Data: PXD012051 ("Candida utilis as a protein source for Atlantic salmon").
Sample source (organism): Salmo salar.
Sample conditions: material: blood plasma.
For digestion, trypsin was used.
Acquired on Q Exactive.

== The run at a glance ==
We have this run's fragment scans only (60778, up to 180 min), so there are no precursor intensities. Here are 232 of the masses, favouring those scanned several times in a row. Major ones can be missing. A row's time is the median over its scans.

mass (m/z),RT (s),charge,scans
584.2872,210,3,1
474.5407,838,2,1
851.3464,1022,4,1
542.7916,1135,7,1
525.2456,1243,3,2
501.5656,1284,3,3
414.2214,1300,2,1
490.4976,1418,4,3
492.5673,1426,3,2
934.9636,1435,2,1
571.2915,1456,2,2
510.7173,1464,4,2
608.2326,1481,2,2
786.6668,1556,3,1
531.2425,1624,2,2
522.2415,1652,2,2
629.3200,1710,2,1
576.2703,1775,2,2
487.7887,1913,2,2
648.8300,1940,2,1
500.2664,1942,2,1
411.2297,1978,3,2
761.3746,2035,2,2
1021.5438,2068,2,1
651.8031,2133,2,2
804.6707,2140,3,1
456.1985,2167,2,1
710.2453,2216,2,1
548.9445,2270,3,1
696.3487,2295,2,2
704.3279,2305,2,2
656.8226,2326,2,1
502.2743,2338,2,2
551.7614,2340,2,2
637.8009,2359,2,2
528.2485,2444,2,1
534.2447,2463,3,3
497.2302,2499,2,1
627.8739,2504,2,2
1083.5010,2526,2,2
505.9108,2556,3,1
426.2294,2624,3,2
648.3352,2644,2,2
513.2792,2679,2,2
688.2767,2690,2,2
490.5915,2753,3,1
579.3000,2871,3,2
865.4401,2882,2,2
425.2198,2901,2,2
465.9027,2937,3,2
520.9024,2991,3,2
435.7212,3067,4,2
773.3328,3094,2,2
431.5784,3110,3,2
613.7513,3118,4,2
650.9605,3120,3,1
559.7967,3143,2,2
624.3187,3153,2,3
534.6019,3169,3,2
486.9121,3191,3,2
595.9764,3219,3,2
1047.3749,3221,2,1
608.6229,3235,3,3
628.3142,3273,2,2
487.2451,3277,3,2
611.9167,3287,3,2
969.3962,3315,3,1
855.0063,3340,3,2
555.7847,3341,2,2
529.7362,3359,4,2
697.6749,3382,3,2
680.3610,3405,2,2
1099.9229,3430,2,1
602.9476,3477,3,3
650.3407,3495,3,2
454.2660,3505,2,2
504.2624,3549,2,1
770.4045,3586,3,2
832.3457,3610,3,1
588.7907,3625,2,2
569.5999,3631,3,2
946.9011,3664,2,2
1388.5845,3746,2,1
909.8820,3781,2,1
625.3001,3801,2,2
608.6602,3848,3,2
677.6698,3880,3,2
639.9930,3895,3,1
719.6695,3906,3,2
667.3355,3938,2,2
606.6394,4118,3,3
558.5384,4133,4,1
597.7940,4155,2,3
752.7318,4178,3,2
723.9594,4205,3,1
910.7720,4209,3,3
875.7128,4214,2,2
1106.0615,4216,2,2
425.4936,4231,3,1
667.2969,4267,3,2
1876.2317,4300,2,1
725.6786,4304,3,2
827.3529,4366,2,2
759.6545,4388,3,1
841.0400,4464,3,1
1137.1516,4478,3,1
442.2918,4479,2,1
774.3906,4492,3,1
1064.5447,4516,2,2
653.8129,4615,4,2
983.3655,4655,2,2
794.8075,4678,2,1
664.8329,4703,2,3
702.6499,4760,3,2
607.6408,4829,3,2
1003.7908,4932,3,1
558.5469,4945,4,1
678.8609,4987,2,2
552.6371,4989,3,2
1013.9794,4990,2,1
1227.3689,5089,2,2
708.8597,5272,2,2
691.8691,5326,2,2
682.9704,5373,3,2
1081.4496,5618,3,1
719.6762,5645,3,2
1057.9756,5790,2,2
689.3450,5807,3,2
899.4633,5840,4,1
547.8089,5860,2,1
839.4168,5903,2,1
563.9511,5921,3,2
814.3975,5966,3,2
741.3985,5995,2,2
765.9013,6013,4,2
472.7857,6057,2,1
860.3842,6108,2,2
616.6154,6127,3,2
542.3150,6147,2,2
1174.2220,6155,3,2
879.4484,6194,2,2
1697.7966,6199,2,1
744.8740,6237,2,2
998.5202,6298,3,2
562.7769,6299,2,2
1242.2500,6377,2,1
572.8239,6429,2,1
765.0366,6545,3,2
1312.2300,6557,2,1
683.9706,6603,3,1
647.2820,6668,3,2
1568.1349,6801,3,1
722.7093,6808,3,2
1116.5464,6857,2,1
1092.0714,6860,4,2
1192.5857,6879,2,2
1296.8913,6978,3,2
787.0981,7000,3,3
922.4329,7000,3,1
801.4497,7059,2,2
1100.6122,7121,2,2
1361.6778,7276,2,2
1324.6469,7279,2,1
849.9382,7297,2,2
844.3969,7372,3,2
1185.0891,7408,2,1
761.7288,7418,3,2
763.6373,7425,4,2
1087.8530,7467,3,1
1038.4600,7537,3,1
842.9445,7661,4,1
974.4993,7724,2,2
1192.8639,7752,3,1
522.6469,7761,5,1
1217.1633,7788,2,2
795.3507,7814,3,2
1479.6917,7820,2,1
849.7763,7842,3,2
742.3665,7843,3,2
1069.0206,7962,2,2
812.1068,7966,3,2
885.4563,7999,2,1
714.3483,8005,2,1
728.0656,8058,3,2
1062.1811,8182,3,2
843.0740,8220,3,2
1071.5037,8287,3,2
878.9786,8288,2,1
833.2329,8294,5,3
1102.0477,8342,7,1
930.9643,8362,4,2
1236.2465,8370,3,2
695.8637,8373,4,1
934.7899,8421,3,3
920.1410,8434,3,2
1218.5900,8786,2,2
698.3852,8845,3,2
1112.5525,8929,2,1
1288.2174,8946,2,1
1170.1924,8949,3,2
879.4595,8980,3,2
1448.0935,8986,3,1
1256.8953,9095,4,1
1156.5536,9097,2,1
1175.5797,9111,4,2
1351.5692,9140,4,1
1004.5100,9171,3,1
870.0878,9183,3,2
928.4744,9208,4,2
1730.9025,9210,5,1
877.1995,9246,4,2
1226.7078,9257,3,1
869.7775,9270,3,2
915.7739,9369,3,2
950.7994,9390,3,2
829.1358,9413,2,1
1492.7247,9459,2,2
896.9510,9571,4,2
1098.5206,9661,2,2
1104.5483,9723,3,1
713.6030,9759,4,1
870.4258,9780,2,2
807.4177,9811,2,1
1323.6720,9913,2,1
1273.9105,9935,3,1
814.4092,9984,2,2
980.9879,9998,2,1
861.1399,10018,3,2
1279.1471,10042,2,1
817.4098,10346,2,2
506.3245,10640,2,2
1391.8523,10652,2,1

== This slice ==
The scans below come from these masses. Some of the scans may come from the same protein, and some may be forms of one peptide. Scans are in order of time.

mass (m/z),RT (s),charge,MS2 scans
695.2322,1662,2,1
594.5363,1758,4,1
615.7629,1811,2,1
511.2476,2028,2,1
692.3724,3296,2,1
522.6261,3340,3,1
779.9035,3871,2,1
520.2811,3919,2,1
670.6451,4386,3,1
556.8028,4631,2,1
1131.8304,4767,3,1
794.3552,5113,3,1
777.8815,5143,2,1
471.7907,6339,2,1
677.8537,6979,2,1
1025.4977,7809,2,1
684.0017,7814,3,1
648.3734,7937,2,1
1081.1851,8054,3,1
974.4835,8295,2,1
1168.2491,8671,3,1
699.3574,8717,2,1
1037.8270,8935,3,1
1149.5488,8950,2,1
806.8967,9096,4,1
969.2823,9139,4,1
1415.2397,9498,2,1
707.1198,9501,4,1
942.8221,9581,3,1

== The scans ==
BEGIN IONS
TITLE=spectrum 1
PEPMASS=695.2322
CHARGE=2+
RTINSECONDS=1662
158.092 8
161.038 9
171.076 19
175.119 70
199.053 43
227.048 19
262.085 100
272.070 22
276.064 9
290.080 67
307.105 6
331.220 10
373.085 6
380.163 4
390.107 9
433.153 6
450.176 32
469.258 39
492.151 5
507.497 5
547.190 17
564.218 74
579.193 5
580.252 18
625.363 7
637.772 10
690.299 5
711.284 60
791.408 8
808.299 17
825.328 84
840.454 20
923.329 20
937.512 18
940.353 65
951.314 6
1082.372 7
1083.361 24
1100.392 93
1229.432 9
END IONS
Annotation: y1-NH3 158.092 | y1 175.119 | a2 262.085 | b2-H2O 272.070 | internal C(cam)D 276.064 | b2 290.080 | internal C(cam)DN 390.107 | y3-NH3 433.153 | y3 450.176 | y4-NH3 547.190 | y4 564.218 | y5 711.284 | y6-NH3 808.299 | y6 825.328 | y7-NH3 923.329 | y7 940.353 | y8-H2O 1082.372 | y8-NH3 1083.361 | y8 1100.392 | y9 1229.432
Candidate: C(cam)EC(cam)DNFNC(cam)DR (prob. 0.99)
From: Integrin beta (ITB1, C0HBK5)

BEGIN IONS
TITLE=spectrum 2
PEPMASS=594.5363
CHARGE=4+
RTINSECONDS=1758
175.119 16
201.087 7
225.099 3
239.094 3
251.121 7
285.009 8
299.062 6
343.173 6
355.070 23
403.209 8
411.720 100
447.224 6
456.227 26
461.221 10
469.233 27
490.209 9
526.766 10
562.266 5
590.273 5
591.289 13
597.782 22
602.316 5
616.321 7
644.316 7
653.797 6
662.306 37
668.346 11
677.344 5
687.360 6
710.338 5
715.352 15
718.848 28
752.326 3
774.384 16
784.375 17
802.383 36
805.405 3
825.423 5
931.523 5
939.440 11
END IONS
Annotation: y1 175.119 | internal EA 201.087 | internal SH 225.099 | b3 343.173 | y6-NH3++ 403.209 | y6++ 411.720 | b9-H2O++ 461.221 | y7++ 469.233 | b10++ 526.766 | y9++ 562.266 | precursor-NH3++++ 590.273 | b11++ 591.289 | y10++ 597.782 | a6 616.321 | b6 644.316 | y11-NH3++ 653.797 | y11++ 662.306 | y5-NH3 668.346 | a7 687.360 | y12-NH3++ 710.338 | b7 715.352 | y12++ 718.848 | a8 774.384 | b8-H2O 784.375 | b8 802.383 | y6-NH3 805.405 | b9 939.440
Candidate: ADRPGFASHLEAADDHPRQER (prob. 0.99)
From: Integrin beta (ITB1, C0HBK5)

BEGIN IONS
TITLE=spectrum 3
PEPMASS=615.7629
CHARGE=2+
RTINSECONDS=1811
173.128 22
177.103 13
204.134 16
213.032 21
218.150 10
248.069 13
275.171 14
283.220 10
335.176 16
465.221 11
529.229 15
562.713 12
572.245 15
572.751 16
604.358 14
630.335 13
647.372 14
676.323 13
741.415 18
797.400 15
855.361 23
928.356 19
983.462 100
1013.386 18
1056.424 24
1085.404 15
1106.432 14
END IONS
Annotation: y2 218.150 | b2 248.069 | y3 275.171 | y10++ 572.245 | y10++ 13C 572.751 | y9 983.462 | b9 1013.386
Candidate: SC(cam)GEC(cam)IQVGAK, carrying a sodium ion in place of a proton (+21.982 Da) at an undetermined site (prob. 0.40) or another sequence or form (prob. 0.60)
From: Integrin beta (ITB1, C0HBK5), if the peptide is right

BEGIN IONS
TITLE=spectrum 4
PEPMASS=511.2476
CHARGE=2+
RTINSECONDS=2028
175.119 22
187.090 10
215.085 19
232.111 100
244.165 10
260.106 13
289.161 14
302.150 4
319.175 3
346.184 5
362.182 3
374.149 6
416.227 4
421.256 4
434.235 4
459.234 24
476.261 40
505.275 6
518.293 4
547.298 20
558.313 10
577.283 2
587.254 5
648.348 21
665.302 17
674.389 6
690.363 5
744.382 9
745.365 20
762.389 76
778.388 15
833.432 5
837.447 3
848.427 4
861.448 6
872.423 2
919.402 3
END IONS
Annotation: y1 175.119 | a2 232.111 | b2 260.106 | internal PGF 302.150 | y3-NH3 362.182 | b3 374.149 | y4-NH3 459.234 | y4 476.261 | y5 547.298 | y6 648.348 | y7-H2O 744.382 | y7-NH3 745.365 | y7 762.389
Candidate: C(cam)VNTAPGFR (prob. 0.99)
From: Thrombospondin-4a (thbs4a, A0A1S3PF42)
Looks chimeric with: NMLC(cam)AASTR/2 at m/z 512.24, with y4 434.235 | y5 505.275 | y6 665.302 | y7 778.388

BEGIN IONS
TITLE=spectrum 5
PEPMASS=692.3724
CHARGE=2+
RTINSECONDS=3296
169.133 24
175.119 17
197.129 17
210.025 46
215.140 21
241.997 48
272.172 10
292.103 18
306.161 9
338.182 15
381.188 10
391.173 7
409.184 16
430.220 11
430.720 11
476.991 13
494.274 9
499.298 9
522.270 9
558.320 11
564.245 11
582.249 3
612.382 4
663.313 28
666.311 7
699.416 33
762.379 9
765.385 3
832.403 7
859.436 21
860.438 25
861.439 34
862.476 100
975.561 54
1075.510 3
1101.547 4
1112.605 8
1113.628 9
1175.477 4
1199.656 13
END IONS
Annotation: y1 175.119 | y2 272.172 | internal SHL 338.182 | a4 381.188 | b4-H2O 391.173 | b4 409.184 | a5 494.274 | y4 499.298 | b5 522.270 | y5 612.382 | y6 699.416 | y7 862.476 | y8 975.561 | y10 1199.656
Candidate: SPSHLYSIINPR (prob. 0.99)
From: Thrombospondin-4a (thbs4a, A0A1S3PF42)

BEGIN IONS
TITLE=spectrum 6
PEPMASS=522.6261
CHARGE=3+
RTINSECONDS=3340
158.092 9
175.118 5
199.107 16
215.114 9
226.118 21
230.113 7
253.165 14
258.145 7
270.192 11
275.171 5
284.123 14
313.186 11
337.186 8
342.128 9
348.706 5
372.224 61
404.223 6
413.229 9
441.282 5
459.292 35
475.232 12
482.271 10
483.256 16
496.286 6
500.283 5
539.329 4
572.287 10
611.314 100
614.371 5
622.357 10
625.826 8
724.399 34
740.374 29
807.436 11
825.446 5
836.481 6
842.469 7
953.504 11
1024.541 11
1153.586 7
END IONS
Annotation: b3-H2O++ 175.118 | internal QP 226.118 | internal TQ 230.113 | b2-NH3 253.165 | y2-NH3 258.145 | b2 270.192 | y2 275.171 | internal PED 342.128 | y3 372.224 | b7-H2O++ 404.223 | b7++ 413.229 | y4-H2O 482.271 | y4-NH3 483.256 | b4 496.286 | y4 500.283 | b5 611.314 | b6 724.399 | b7-H2O 807.436 | b7 825.446 | y7 842.469 | b8 953.504
Candidate: LRPEDITQIQPQK (prob. 0.99)
From: Integrin beta (ITB1, C0HBK5)
Looks chimeric with: KVC(cam)SPPAVPEGMTLYPSKK/4 at m/z 523.03, with y4 459.292 | b4 475.232 | b5 572.287 | y5 622.357 | b7 740.374 | y7 836.481 | y9 1024.541 | y10 1153.586

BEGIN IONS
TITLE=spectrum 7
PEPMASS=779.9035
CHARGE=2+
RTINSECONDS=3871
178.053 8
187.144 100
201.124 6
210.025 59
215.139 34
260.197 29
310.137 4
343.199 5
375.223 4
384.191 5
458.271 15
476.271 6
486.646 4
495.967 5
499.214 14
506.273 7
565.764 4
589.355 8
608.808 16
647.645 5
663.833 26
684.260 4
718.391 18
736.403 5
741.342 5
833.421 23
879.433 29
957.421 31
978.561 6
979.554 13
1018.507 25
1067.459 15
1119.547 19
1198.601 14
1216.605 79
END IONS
Annotation: a2 187.144 | b2 215.139 | y2 260.197 | b3 343.199 | y3 375.223 | y4 476.271 | internal PTGQD 499.214 | y5 589.355 | y11++ 608.808 | y12-H2O++ 663.833 | y6 718.391 | y7 833.421 | y9 1018.507 | y10 1119.547 | y11-H2O 1198.601 | y11 1216.605
Candidate: TLQPTGQDELTDLK (prob. 0.99)
From: Thrombospondin-4a (thbs4a, A0A1S3PF42)

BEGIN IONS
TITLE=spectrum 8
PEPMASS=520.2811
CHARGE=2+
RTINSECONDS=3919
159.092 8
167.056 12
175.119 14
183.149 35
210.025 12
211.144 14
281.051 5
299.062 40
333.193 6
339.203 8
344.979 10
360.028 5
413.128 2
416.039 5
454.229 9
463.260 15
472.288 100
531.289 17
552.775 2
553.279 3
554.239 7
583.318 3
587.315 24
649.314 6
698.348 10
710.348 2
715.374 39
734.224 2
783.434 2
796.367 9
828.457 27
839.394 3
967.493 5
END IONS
Annotation: -
Candidate: not identified

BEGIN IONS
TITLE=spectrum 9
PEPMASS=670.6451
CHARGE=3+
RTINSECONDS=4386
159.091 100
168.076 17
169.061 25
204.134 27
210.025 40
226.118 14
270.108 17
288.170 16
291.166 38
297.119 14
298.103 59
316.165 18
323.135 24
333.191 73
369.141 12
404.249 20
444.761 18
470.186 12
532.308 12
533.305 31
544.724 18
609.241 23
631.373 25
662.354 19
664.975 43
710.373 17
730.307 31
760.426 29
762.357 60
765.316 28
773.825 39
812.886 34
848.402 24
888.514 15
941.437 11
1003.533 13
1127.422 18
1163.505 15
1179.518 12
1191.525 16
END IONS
Annotation: imm W 159.091 | b2-H2O 168.076 | b2-NH3 169.061 | b3-H2O 297.119 | b3-NH3 298.103 | y2-NH3 316.165 | y2 333.191 | b4-NH3 369.141 | b5-NH3 470.186 | y4 533.305 | b10-H2O++ 544.724 | b11-H2O++ 609.241 | y5 662.354 | precursor-NH3+++ 664.975 | b13-H2O++ 730.307 | y12++ 762.357 | b14-H2O++ 773.825 | y13++ 812.886 | y14++ 848.402 | y16++ 941.437 | y9 1179.518
Candidate: QGEATSTRC(cam)DELESLWK (prob. 0.99)
From: Integrin beta (ITB1, C0HBK5)

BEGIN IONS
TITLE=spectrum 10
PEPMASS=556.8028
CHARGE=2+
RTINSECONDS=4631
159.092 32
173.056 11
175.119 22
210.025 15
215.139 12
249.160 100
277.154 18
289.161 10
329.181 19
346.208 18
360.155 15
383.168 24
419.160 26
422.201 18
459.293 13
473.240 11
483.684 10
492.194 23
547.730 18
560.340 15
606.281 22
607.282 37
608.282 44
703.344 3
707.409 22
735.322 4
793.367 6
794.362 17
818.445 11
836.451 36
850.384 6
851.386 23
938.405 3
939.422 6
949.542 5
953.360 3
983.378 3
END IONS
Annotation: a2 249.160 | b2 277.154 | y3-NH3 329.181 | y3 346.208 | y4 459.293 | y5 560.340 | y6 707.409 | y7-H2O 818.445 | y7 836.451 | y8 949.542
Candidate: YLEFTLQAK (prob. 0.99)
From: Thrombospondin-4a (thbs4a, A0A1S3PF42)

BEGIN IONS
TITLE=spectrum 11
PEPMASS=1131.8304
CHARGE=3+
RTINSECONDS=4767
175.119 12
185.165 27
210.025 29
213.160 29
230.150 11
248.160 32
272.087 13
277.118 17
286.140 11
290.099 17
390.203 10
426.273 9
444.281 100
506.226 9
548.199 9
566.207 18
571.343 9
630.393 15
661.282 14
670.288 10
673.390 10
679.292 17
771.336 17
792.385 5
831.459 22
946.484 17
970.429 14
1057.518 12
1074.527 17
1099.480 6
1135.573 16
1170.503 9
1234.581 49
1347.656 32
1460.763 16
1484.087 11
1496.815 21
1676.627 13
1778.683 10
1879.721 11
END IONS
Annotation: y1 175.119 | a2 185.165 | b2 213.160 | b4 426.273 | y5 630.393 | y9 1135.573
Candidate: LVVNPDQTDEDNDGVGDAC(cam)AGDFDQDKVIDR with an M+1 precursor (prob. 0.55) or another sequence or form (prob. 0.45)
From: Thrombospondin-4a (thbs4a, A0A1S3PF42), if the peptide is right

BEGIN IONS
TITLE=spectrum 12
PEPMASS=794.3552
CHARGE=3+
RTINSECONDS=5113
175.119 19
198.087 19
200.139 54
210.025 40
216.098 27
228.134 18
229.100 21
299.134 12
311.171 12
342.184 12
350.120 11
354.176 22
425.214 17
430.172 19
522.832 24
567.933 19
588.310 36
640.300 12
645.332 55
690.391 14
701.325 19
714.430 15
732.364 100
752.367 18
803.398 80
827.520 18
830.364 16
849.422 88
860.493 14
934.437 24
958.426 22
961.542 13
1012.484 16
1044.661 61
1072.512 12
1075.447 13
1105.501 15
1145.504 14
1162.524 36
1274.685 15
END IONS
Annotation: y1 175.119 | b2-H2O 198.087 | b2 216.098 | internal GLG 228.134 | internal SGPG 299.134 | b3-H2O 311.171 | y6 588.310 | y7 645.332 | y8 732.364 | y9 803.398 | y10 934.437 | y12 1105.501 | y13-NH3 1145.504 | y13 1162.524
Candidate: NTISEC(cam)LAC(cam)GLGGNMASGPGTSAR (prob. 0.90)
From: Thrombospondin-4a (thbs4a, A0A1S3PF42)

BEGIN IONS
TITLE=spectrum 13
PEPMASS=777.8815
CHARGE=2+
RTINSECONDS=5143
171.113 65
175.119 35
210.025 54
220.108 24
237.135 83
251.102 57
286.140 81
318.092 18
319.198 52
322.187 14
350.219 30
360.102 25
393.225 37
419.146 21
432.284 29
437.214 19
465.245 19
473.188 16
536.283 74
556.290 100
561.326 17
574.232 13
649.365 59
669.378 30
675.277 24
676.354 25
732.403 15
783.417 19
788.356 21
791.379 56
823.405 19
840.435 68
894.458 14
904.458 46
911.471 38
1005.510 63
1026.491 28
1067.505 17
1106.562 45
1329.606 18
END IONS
Annotation: b2 171.113 | b3 286.140 | y3 319.198 | internal DDE 360.102 | y4 432.284 | internal IDDE 473.188 | y5 561.326 | y6 676.354 | y7 791.379 | y8 904.458 | y9 1005.510 | y10 1106.562
Candidate: GLDYTTIDDEITAK (prob. 0.99)
From: Protein Z-dependent protease inhibitor (serpina10b, A0A1S3SPJ9)

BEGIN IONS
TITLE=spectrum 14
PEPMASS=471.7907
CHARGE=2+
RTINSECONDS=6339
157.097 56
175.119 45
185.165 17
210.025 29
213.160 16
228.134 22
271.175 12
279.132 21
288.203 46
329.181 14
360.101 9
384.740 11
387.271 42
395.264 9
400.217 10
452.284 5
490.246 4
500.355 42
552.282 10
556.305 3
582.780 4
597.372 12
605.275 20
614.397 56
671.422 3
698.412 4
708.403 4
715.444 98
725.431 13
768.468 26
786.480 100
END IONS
Annotation: b2 157.097 | y1 175.119 | b3 228.134 | y2-NH3 271.175 | y2 288.203 | internal EKA 329.181 | y6-NH3 698.412 | y6 715.444 | b8 768.468 | y7 786.480
Candidate: GVAVEKALR (prob. 0.85) or another sequence or form (prob. 0.15)
From: F-actin monooxygenase (mical3a, A0ABM3D2E0)

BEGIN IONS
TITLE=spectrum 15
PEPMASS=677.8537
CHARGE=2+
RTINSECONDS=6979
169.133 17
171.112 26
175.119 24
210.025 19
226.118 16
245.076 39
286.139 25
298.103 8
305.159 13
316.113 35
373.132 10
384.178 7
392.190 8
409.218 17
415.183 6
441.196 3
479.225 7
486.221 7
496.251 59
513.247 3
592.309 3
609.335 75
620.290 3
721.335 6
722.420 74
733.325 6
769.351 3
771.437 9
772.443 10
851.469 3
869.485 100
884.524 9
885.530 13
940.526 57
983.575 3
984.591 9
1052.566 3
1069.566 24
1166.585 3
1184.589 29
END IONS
Annotation: b2 171.112 | y1 175.119 | internal DE 245.076 | b3 286.139 | internal DEA-H2O 298.103 | y2-NH3 305.159 | internal DEA 316.113 | y3-NH3 392.190 | y3 409.218 | b4 415.183 | y4-NH3 479.225 | b5 486.221 | y4 496.251 | y5-NH3 592.309 | y5 609.335 | y6 722.420 | y7-H2O 851.469 | y7 869.485 | y8 940.526 | y9 1069.566 | y10-H2O 1166.585 | y10 1184.589
Candidate: GLDEAFLLSSFR (prob. 0.99)
From: Thrombospondin-4a (thbs4a, A0A1S3PF42)

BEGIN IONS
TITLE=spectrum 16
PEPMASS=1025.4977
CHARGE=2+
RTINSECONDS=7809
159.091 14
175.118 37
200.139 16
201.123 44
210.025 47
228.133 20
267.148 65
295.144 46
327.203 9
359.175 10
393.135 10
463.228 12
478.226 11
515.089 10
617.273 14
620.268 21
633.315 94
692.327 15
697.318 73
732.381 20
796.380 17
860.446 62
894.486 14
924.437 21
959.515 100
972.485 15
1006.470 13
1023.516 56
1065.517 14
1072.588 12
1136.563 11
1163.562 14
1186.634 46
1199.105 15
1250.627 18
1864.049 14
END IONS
Annotation: y1 175.118 | a2 267.148 | b2 295.144 | internal NIV 327.203 | b5-NH3 620.268 | y5-CH4SO 633.315 | y5 697.318 | y6-CH4SO 732.381 | y6 796.380 | y7-CH4SO 860.446 | y7 924.437 | y8-CH4SO 959.515 | y8-NH3 1006.470 | y8 1023.516 | y9-CH4SO 1072.588 | y10-CH4SO 1186.634 | y10 1250.627
Candidate: FFIDNYNIVQVPM(ox)MFR (prob. 0.55) or FFIDNYNIVQVPMM(ox)FR (prob. 0.30)
From: Protein Z-dependent protease inhibitor (serpina10b, A0A1S3SPJ9)

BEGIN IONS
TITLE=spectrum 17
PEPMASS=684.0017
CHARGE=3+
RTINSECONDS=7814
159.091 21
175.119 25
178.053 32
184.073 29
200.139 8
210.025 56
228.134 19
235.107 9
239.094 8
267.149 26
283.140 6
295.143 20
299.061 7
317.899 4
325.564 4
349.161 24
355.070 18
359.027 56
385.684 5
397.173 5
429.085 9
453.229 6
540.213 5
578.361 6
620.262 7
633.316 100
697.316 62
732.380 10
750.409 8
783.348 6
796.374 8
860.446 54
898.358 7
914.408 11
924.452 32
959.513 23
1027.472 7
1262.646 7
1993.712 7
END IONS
Annotation: y1 175.119 | a2 267.149 | b2 295.143 | y5++ 349.161 | y3 453.229 | b5-NH3 620.262 | y5-CH4SO 633.316 | y5 697.316 | b6-NH3 783.348 | y6 796.374 | y7-CH4SO 860.446 | b7 914.408 | y7 924.452 | y8-CH4SO 959.513 | b8 1027.472
Candidate: FFIDNYNIVQVPM(ox)MFR (prob. 0.90) or FFIDNYNIVQVPMM(ox)FR (prob. 0.05)
From: Protein Z-dependent protease inhibitor (serpina10b, A0A1S3SPJ9)

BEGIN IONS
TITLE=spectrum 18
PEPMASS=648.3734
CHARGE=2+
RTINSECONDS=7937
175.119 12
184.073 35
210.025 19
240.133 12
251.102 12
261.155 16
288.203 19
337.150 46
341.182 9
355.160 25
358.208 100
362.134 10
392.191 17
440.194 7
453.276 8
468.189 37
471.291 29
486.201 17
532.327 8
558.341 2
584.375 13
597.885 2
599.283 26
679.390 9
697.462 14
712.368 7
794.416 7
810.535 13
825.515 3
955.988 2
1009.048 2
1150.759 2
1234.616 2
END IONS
Annotation: a3 240.133 | b3-NH3 251.102 | y2 261.155 | b4-H2O 337.150 | y3-NH3 341.182 | b4 355.160 | y3 358.208 | b5-H2O 468.189 | y4 471.291 | b5 486.201 | y5 584.375 | b6 599.283 | y6 697.462 | b7 712.368 | y7 810.535
Candidate: (pyro)-QGVSMLILLPNK (prob. 0.99)
From: Protein Z-dependent protease inhibitor (serpina10b, A0A1S3SPJ9)

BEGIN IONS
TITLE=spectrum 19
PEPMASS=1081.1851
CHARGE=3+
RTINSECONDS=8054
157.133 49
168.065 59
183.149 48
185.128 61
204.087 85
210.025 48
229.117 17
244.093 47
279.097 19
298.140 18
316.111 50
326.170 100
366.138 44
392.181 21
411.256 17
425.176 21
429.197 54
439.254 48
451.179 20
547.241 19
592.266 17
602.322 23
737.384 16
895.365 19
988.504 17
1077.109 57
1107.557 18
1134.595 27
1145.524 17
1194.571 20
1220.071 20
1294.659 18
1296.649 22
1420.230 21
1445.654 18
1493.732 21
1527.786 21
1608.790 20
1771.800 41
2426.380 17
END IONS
Annotation: a2 157.133 | b2 185.128 | b4 429.197 | b5 592.266 | y10 1194.571 | y20++ 1220.071
Candidate: LAEDYPIDLYYLVDLSYSM(ox)KDDLENVK with an M+1 precursor (prob. 0.45) or LAEDYPIDLYYLVDLSYSM(ox)KDDLEN(deam)VK (prob. 0.15) or another sequence or form (prob. 0.40)
From: Integrin beta (ITB1, C0HBK5), if the peptide is right

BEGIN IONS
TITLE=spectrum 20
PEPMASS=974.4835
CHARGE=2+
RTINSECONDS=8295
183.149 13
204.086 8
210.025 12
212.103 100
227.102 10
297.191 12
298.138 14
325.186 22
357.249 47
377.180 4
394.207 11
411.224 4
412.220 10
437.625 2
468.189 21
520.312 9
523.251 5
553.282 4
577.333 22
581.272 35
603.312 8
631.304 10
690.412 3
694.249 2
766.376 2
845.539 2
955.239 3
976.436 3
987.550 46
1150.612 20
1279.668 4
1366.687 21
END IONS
Annotation: -
Candidate: no confident match

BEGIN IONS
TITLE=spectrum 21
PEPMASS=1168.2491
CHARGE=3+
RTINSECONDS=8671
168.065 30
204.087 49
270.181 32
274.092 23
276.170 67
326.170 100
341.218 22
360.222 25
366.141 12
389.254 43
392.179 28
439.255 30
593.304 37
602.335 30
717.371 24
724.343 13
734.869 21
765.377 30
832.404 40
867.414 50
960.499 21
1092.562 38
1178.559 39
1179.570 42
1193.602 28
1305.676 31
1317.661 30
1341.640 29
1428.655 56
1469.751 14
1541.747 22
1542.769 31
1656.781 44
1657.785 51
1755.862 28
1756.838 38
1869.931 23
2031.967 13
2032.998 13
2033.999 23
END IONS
Annotation: b2 276.170 | internal PID 326.170 | y3 360.222 | b3 389.254 | internal DLY 392.179 | internal PIDL 439.255 | y6 717.371 | b12++ 734.869 | internal PIDLYY 765.377 | y7 832.404 | b7 867.414 | y8 960.499 | y10 1178.559 | y10 13C 1179.570 | b11 1305.676 | y11 1341.640 | y12 1428.655 | y13 1541.747 | y14 1656.781 | y14 13C 1657.785 | y15 1755.862 | y17 2031.967
Candidate: FKLAEDYPIDLYYLVDLSYSMKDDLENVK with an M+3 precursor (prob. 0.99)
From: Integrin beta (ITB1, C0HBK5)

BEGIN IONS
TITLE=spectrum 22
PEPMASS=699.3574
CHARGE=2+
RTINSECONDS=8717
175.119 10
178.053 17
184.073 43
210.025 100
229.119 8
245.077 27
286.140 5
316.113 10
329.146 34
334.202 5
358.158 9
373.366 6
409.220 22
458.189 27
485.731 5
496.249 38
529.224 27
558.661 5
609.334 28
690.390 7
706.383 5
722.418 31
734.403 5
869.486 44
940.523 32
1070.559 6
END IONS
Relative to scan 15, the neutral mass is about 43.01 Da heavier. Recurring here: scan 15's y1, y3, y4, y5, y6, y7 and y8. Shifted by that mass: that scan's b3 to 329.146, b4 to 458.189, b5 to 529.224.
Annotation: y1 175.119 | internal LD 229.119 | internal DE 245.077 | internal DEA 316.113 | b3 329.146 | internal LDE 358.158 | y3 409.220 | b4 458.189 | y4 496.249 | b5 529.224 | y5 609.334 | y6 722.418 | y7 869.486 | y8 940.523
Candidate: (carb)-GLDEAFLLSSFR (prob. 0.90)
From: Thrombospondin-4a (thbs4a, A0A1S3PF42)

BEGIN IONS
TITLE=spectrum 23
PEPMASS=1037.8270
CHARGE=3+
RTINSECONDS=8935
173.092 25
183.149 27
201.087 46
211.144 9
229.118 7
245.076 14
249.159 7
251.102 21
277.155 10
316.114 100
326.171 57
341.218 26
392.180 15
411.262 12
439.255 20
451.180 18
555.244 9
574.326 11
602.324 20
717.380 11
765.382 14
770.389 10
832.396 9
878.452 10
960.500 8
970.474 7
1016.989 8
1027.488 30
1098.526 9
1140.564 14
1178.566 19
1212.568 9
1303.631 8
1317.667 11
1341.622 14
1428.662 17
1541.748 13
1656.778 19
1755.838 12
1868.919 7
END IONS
Annotation: a2 173.092 | internal PI-CO 183.149 | b2 201.087 | internal PI 211.144 | internal ID 229.118 | internal ED 245.076 | internal LY-CO 249.159 | internal SY 251.102 | internal LY 277.155 | b3 316.114 | internal PID 326.171 | internal DLY 392.180 | internal PIDL 439.255 | internal DLYY 555.244 | y6 717.380 | internal PIDLYY 765.382 | y7 832.396 | y8 960.500 | y10 1178.566 | y11 1341.622 | y12 1428.662 | y13 1541.748 | y14 1656.778 | y15 1755.838 | y16 1868.919
Candidate: AEDYPIDLYYLVDLSYSMKDDLENVK (prob. 0.90)
From: Integrin beta (ITB1, C0HBK5)

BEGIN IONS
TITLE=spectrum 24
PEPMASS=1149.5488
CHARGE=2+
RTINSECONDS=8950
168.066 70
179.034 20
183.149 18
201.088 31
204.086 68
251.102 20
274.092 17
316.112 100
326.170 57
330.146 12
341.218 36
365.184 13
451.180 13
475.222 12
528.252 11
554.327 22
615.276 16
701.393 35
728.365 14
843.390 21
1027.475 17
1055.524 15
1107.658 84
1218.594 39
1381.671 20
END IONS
Against scan 23, the neutral mass is about 813.38 Da lighter. Recurring here: that scan's b2 and b3. Shifted by that mass: scan 23's y10 to 365.184 (y3 here), y11 to 528.252 (y4 here), y12 to 615.276 (y5 here), y13 to 728.365 (y6 here), y14 to 843.390 (y7 here).
Annotation: b2 201.088 | b3 316.112 | internal PID 326.170 | y3 365.184 | y4 528.252 | y5 615.276 | y6 728.365 | y7 843.390 | y9 1055.524 | y10 1218.594 | y11 1381.671
Candidate: AEDYPIDLYYLVDLSYSMK (prob. 0.99)
From: Integrin beta (ITB1, C0HBK5)

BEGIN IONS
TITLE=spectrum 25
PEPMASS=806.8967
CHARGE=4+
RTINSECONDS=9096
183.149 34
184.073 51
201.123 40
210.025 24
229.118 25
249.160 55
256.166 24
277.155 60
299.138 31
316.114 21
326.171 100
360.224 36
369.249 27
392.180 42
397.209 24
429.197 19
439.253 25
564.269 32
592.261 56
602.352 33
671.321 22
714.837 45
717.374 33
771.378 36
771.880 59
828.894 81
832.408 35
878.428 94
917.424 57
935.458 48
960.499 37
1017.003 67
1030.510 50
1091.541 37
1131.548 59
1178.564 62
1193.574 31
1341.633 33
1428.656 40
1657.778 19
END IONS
Against scan 23, the neutral mass is about 113.10 Da heavier. Recurring here: that scan's y6, y7, y8, y10, y11 and y12.
Annotation: internal LS 201.123 | internal ID 229.118 | internal LY-CO 249.160 | internal LY 277.155 | internal AED 316.114 | internal PID 326.171 | y3 360.224 | internal DLY 392.180 | b4 429.197 | internal PIDL 439.253 | a5 564.269 | b5 592.261 | y5 602.352 | y11++ 671.321 | y12++ 714.837 | y6 717.374 | y13++ 771.378 | y13++ 13C 771.880 | y14++ 828.894 | y7 832.408 | y15++ 878.428 | b8 917.424 | y8 960.499 | b9 1030.510 | y9 1091.541 | y10 1178.564 | b10 1193.574 | y11 1341.633 | y12 1428.656
Candidate: LAEDYPIDLYYLVDLSYSMKDDLENVK (prob. 0.99)
From: Integrin beta (ITB1, C0HBK5)

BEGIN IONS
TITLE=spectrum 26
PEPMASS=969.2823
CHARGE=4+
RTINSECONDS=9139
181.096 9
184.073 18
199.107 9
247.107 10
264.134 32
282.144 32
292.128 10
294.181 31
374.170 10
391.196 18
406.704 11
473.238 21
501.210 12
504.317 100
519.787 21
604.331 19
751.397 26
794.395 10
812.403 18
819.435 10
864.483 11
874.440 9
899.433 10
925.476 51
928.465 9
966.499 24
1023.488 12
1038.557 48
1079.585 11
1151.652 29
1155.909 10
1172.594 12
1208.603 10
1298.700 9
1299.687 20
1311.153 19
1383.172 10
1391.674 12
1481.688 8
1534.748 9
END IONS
Annotation: -
Candidate: unknown

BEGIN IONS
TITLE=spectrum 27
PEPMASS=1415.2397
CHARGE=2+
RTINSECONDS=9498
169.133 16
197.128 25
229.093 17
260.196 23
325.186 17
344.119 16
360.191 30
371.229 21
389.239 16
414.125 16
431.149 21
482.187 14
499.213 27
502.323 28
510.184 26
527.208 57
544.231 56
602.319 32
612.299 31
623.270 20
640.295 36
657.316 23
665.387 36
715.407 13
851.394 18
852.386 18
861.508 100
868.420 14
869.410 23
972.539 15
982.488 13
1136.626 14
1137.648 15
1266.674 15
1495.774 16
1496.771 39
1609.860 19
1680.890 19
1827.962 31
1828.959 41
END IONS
Annotation: y2 260.196 | internal QPV 325.186 | internal DNN 344.119 | internal PVY 360.191 | y3-H2O 371.229 | y3 389.239 | internal SDNN 431.149 | b5-NH3 527.208 | b5 544.231 | b6-NH3 640.295 | b6 657.316 | b8-H2O 868.420 | b8-NH3 869.410 | b9-NH3 982.488 | y13 1609.860 | y14 1680.890 | y15 1827.962 | y15 13C 1828.959
Candidate: LSDNNIQTIFAVTEEFQPVYKELK with an M+3 precursor (prob. 0.90)
From: a variant or close relative of Integrin beta (ITB1, C0HBK5)

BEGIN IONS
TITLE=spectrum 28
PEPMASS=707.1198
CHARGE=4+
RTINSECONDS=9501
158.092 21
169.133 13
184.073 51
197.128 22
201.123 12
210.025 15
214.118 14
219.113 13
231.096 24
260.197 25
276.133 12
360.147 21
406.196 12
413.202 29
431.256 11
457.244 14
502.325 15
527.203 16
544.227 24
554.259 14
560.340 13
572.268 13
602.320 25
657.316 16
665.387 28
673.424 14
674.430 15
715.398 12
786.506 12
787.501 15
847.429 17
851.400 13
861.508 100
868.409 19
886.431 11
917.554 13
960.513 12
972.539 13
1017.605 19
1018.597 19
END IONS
Annotation: b2 201.123 | y2 260.197 | internal YLE 406.196 | y7++ 431.256 | y4 502.325 | b5-NH3 527.203 | b5 544.227 | internal PVYLE 602.320 | b6 657.316 | y5 665.387 | internal PVYLEL 715.398 | y7 861.508 | b8-H2O 868.409 | b8 886.431 | y8-NH3 972.539
Candidate: LSDNNIQTIFAITEEFQPVYLELK (prob. 0.90)
From: Integrin beta (ITB1, C0HBK5)

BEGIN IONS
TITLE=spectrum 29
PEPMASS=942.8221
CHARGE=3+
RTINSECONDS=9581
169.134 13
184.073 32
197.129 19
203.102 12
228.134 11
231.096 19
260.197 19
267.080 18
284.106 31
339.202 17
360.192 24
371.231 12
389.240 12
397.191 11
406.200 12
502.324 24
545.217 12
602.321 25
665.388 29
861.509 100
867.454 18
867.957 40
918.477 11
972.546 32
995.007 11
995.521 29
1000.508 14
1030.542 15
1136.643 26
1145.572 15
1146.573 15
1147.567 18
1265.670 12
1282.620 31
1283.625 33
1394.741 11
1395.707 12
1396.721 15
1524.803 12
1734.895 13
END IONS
Annotation: y2 260.197 | internal PVY 360.192 | y3-H2O 371.231 | y3 389.240 | internal YLE 406.200 | y4 502.324 | b5 545.217 | internal PVYLE 602.321 | y5 665.388 | y7 861.509 | y8-NH3 972.546 | b9 1000.508 | y9 1136.643 | b10 1147.567 | y10 1265.670 | y11 1394.741
Candidate: LSDNN(deam)IQTIFAITEEFQPVYLELK (prob. 0.50) or LSDN(deam)NIQTIFAITEEFQPVYLELK (prob. 0.40) or another sequence or form (prob. 0.10)
From: Integrin beta (ITB1, C0HBK5)

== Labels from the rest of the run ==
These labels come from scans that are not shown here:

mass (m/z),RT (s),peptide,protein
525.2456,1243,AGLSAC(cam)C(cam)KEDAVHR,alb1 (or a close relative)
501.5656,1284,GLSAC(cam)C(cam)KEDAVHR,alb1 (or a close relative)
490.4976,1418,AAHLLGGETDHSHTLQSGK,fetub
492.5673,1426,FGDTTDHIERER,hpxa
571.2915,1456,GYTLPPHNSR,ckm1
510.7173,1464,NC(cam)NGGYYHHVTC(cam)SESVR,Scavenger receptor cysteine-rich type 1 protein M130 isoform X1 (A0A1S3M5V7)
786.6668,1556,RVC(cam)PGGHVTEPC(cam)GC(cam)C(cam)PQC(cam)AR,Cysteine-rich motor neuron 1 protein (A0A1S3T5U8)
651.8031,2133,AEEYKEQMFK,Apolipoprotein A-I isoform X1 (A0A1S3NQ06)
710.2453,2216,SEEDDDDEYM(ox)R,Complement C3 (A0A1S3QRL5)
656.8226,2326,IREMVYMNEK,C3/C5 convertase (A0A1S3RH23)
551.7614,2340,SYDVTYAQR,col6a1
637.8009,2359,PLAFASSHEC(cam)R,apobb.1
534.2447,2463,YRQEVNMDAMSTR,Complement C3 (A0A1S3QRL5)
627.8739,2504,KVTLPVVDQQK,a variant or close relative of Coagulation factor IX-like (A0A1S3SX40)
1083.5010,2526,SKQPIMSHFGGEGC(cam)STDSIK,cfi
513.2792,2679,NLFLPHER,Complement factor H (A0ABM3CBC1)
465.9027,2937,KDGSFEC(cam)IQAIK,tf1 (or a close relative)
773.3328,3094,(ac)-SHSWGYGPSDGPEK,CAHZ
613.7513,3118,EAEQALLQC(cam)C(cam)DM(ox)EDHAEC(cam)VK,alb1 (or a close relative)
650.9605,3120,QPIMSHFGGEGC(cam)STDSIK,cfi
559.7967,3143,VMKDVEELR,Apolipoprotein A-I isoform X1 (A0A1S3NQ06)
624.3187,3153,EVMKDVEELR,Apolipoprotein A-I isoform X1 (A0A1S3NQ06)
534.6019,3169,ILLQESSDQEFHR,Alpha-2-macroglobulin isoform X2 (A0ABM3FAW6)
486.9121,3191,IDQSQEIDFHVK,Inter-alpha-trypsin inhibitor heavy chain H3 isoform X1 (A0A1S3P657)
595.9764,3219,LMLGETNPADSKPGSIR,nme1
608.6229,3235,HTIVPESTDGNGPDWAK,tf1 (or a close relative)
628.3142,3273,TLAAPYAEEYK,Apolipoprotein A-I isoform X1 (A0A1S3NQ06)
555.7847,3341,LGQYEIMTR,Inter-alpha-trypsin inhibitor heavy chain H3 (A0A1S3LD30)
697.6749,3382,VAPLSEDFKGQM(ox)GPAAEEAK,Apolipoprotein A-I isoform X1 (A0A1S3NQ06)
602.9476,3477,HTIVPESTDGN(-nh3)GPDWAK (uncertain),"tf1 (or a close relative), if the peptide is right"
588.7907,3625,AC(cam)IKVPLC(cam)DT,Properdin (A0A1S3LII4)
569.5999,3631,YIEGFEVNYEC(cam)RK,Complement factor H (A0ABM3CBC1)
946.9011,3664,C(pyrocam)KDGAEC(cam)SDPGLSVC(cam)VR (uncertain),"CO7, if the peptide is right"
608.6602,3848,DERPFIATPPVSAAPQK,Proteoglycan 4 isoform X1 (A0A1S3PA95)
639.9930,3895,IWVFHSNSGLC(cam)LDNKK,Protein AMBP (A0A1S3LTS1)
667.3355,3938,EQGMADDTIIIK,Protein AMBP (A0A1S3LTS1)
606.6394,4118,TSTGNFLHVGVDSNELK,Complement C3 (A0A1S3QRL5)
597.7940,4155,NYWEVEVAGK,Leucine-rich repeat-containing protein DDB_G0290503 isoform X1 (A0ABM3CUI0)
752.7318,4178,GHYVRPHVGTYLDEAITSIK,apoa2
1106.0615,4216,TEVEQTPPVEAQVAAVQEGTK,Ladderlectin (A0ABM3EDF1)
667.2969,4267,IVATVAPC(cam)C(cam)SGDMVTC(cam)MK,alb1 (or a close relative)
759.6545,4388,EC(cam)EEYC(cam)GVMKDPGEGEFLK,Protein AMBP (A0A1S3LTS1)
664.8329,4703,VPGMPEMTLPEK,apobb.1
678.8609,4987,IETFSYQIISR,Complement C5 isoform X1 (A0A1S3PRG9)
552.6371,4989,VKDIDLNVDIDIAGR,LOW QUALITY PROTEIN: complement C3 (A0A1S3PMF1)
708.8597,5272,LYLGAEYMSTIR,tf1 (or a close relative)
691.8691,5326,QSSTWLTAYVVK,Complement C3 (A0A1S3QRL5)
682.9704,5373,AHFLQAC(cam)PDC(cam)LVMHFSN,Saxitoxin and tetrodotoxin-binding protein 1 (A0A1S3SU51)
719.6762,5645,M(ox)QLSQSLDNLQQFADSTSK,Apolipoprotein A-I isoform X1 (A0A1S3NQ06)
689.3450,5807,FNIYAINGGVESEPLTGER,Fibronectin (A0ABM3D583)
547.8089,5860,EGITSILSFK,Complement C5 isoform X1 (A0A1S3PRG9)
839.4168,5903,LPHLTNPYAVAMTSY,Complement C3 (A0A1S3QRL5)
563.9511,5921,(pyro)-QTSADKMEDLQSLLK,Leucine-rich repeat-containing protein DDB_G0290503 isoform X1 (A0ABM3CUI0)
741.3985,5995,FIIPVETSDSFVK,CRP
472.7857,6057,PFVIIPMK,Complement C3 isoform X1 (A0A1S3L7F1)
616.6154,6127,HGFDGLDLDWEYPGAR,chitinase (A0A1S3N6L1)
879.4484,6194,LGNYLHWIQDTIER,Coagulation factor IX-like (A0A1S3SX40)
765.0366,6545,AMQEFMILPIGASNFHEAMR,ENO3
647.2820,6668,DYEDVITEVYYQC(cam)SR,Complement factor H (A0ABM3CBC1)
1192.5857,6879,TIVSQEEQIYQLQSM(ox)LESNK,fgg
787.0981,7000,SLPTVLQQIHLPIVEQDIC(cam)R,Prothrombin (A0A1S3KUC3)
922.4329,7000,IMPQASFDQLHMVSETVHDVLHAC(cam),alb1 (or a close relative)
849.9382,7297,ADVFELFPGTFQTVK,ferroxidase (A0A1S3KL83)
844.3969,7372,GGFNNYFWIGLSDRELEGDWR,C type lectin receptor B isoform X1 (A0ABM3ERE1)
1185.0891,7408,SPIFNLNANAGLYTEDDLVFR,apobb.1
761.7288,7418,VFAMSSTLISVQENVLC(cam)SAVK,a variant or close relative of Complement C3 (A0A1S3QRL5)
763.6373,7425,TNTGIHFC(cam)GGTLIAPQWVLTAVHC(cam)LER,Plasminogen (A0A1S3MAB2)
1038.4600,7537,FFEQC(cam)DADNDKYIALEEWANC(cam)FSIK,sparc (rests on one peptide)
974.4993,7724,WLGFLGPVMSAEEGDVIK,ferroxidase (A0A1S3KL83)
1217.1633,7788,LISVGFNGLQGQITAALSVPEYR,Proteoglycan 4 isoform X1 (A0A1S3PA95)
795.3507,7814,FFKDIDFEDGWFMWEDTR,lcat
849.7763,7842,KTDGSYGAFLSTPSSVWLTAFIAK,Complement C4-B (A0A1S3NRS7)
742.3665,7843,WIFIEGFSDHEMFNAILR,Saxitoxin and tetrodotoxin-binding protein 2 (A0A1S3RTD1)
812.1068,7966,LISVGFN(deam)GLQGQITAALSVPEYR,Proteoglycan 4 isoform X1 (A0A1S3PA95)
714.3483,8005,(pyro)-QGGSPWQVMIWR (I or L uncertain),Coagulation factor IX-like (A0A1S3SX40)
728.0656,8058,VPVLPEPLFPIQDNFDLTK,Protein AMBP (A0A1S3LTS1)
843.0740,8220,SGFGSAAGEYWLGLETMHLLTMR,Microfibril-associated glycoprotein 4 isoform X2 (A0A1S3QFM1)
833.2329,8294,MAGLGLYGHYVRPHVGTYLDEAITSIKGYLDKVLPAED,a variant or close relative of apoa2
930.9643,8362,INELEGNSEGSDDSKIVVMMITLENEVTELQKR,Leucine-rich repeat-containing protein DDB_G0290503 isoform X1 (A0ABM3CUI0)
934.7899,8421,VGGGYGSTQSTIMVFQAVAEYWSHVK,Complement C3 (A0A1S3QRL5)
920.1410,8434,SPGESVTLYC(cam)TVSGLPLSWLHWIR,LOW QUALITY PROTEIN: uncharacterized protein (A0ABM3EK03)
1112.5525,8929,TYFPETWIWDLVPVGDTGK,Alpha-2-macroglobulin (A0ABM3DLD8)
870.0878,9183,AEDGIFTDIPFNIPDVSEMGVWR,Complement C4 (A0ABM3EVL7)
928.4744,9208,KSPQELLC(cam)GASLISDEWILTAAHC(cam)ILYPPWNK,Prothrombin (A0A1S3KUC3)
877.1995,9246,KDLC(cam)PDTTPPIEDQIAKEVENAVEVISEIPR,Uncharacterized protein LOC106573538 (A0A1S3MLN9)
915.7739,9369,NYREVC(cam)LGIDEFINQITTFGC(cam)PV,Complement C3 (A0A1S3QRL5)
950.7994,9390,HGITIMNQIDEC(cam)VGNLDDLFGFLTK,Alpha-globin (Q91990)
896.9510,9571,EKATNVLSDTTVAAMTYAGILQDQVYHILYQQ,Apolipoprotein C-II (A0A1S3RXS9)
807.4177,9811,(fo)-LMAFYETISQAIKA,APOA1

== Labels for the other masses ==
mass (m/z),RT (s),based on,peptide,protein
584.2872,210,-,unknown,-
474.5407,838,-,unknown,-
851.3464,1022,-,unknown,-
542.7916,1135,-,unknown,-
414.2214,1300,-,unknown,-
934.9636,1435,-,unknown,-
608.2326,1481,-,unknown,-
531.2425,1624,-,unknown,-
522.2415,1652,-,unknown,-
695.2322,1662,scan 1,C(cam)EC(cam)DNFNC(cam)DR,ITB1
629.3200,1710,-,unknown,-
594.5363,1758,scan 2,ADRPGFASHLEAADDHPRQER,ITB1
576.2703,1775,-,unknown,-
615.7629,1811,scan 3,"SC(cam)GEC(cam)IQVGAK, carrying a sodium ion in place of a proton (+21.982 Da) at an undetermined site (only a guess)","ITB1, if the peptide is right"
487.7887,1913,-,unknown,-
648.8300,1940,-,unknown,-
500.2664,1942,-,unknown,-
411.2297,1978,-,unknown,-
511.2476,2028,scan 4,C(cam)VNTAPGFR,thbs4a
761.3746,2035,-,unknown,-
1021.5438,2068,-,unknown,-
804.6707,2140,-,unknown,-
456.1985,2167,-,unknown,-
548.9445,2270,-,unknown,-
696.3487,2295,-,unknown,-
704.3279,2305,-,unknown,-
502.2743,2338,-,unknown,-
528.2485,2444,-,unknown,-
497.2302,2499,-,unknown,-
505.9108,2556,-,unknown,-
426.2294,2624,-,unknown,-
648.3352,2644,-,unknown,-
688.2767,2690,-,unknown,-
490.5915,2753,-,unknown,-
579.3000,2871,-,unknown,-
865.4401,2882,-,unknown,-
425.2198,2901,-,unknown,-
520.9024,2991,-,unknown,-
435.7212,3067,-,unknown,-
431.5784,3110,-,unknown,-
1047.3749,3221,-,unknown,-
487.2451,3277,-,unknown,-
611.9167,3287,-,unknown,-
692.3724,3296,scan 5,SPSHLYSIINPR,thbs4a
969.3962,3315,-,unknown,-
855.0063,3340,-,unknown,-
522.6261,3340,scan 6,LRPEDITQIQPQK,ITB1
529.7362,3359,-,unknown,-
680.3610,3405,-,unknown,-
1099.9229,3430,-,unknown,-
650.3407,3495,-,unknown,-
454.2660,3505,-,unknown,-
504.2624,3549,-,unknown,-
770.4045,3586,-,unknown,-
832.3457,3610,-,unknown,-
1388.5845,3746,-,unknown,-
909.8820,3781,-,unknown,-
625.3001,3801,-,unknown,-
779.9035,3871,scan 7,TLQPTGQDELTDLK,thbs4a
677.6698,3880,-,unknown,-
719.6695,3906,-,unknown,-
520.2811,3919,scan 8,unknown,-
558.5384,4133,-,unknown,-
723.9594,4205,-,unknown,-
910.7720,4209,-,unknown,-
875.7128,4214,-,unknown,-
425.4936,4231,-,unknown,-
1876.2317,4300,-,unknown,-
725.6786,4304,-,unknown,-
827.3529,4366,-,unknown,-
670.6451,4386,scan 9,QGEATSTRC(cam)DELESLWK,ITB1
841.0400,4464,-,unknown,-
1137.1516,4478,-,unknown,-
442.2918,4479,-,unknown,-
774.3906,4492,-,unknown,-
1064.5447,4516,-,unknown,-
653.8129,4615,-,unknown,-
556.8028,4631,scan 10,YLEFTLQAK,thbs4a
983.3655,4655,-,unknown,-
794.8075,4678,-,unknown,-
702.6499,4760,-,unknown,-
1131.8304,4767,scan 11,LVVNPDQTDEDNDGVGDAC(cam)AGDFDQDKVIDR with an M+1 precursor (uncertain),"thbs4a, if the peptide is right"
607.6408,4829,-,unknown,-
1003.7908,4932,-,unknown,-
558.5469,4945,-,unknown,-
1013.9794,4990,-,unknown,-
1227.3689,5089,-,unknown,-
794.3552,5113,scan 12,NTISEC(cam)LAC(cam)GLGGNMASGPGTSAR,thbs4a
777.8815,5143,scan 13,GLDYTTIDDEITAK,serpina10b
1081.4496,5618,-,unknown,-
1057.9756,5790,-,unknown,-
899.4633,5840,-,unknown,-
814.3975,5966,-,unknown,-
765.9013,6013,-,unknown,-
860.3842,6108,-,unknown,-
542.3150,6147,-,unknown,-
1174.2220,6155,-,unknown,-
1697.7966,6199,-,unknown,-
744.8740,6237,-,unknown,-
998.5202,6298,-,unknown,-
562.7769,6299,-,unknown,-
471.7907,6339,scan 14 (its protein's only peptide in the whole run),GVAVEKALR,mical3a (rests on one peptide)
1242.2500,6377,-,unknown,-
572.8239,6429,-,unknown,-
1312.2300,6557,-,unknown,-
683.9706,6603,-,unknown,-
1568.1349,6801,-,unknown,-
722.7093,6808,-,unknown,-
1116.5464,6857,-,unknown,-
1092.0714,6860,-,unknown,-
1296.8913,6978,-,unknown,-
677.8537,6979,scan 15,GLDEAFLLSSFR,thbs4a
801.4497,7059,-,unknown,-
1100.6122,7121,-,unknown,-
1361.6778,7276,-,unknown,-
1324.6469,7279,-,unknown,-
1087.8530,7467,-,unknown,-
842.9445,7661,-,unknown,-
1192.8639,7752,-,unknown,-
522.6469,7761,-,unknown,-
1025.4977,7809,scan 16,FFIDNYNIVQVPM(ox)MFR (site uncertain),serpina10b
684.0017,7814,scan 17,FFIDNYNIVQVPM(ox)MFR (site uncertain),serpina10b
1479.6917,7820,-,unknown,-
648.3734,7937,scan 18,(pyro)-QGVSMLILLPNK,serpina10b
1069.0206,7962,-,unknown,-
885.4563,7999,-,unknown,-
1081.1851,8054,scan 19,LAEDYPIDLYYLVDLSYSM(ox)KDDLENVK with an M+1 precursor (only a guess),"ITB1, if the peptide is right"
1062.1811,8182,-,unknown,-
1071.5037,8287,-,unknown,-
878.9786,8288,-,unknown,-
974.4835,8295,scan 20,unknown,-
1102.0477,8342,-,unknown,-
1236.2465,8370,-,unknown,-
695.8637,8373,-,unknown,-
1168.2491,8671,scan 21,FKLAEDYPIDLYYLVDLSYSMKDDLENVK with an M+3 precursor,ITB1
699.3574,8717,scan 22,(carb)-GLDEAFLLSSFR,thbs4a
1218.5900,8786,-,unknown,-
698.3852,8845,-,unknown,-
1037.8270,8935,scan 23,AEDYPIDLYYLVDLSYSMKDDLENVK,ITB1
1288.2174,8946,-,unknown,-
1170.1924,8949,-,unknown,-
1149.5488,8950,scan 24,AEDYPIDLYYLVDLSYSMK,ITB1
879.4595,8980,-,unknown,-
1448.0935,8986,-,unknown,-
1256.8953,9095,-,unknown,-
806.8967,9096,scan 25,LAEDYPIDLYYLVDLSYSMKDDLENVK,ITB1
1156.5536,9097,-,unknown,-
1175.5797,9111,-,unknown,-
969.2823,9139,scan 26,unknown,-
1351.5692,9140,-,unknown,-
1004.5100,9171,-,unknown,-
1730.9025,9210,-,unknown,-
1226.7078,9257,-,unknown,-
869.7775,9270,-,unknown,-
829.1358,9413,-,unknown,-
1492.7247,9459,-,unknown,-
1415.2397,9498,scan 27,LSDNNIQTIFAVTEEFQPVYKELK with an M+3 precursor,a variant or close relative of ITB1
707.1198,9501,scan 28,LSDNNIQTIFAITEEFQPVYLELK,ITB1
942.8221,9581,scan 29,LSDNN(deam)IQTIFAITEEFQPVYLELK (site uncertain),ITB1
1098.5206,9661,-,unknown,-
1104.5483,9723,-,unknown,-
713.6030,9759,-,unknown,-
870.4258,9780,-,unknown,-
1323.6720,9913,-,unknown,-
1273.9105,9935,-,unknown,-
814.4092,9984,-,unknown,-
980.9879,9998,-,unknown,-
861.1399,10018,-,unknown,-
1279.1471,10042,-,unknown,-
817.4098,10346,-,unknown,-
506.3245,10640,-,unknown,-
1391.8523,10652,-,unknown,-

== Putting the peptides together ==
- Scans 1, 2, 6, 9, 21, 23, 24, 25, 27, 28 and 29: 10 peptides of Integrin beta (ITB1, C0HBK5) or of its close relatives. Scans 3 and 19 may belong here too.
- Scans 4, 5, 7, 10, 12, 15 and 22: 6 peptides of Thrombospondin-4a (thbs4a, A0A1S3PF42). These scans cover residues 49-60, 65-76, 81-89, 169-182, 249-272 and 330-338 of its 946 residues. Scan 11 may belong here too.
- Scans 13, 16, 17 and 18: 3 peptides of Protein Z-dependent protease inhibitor (serpina10b, A0A1S3SPJ9). These scans cover residues 214-229 and 253-278 of its 402 residues.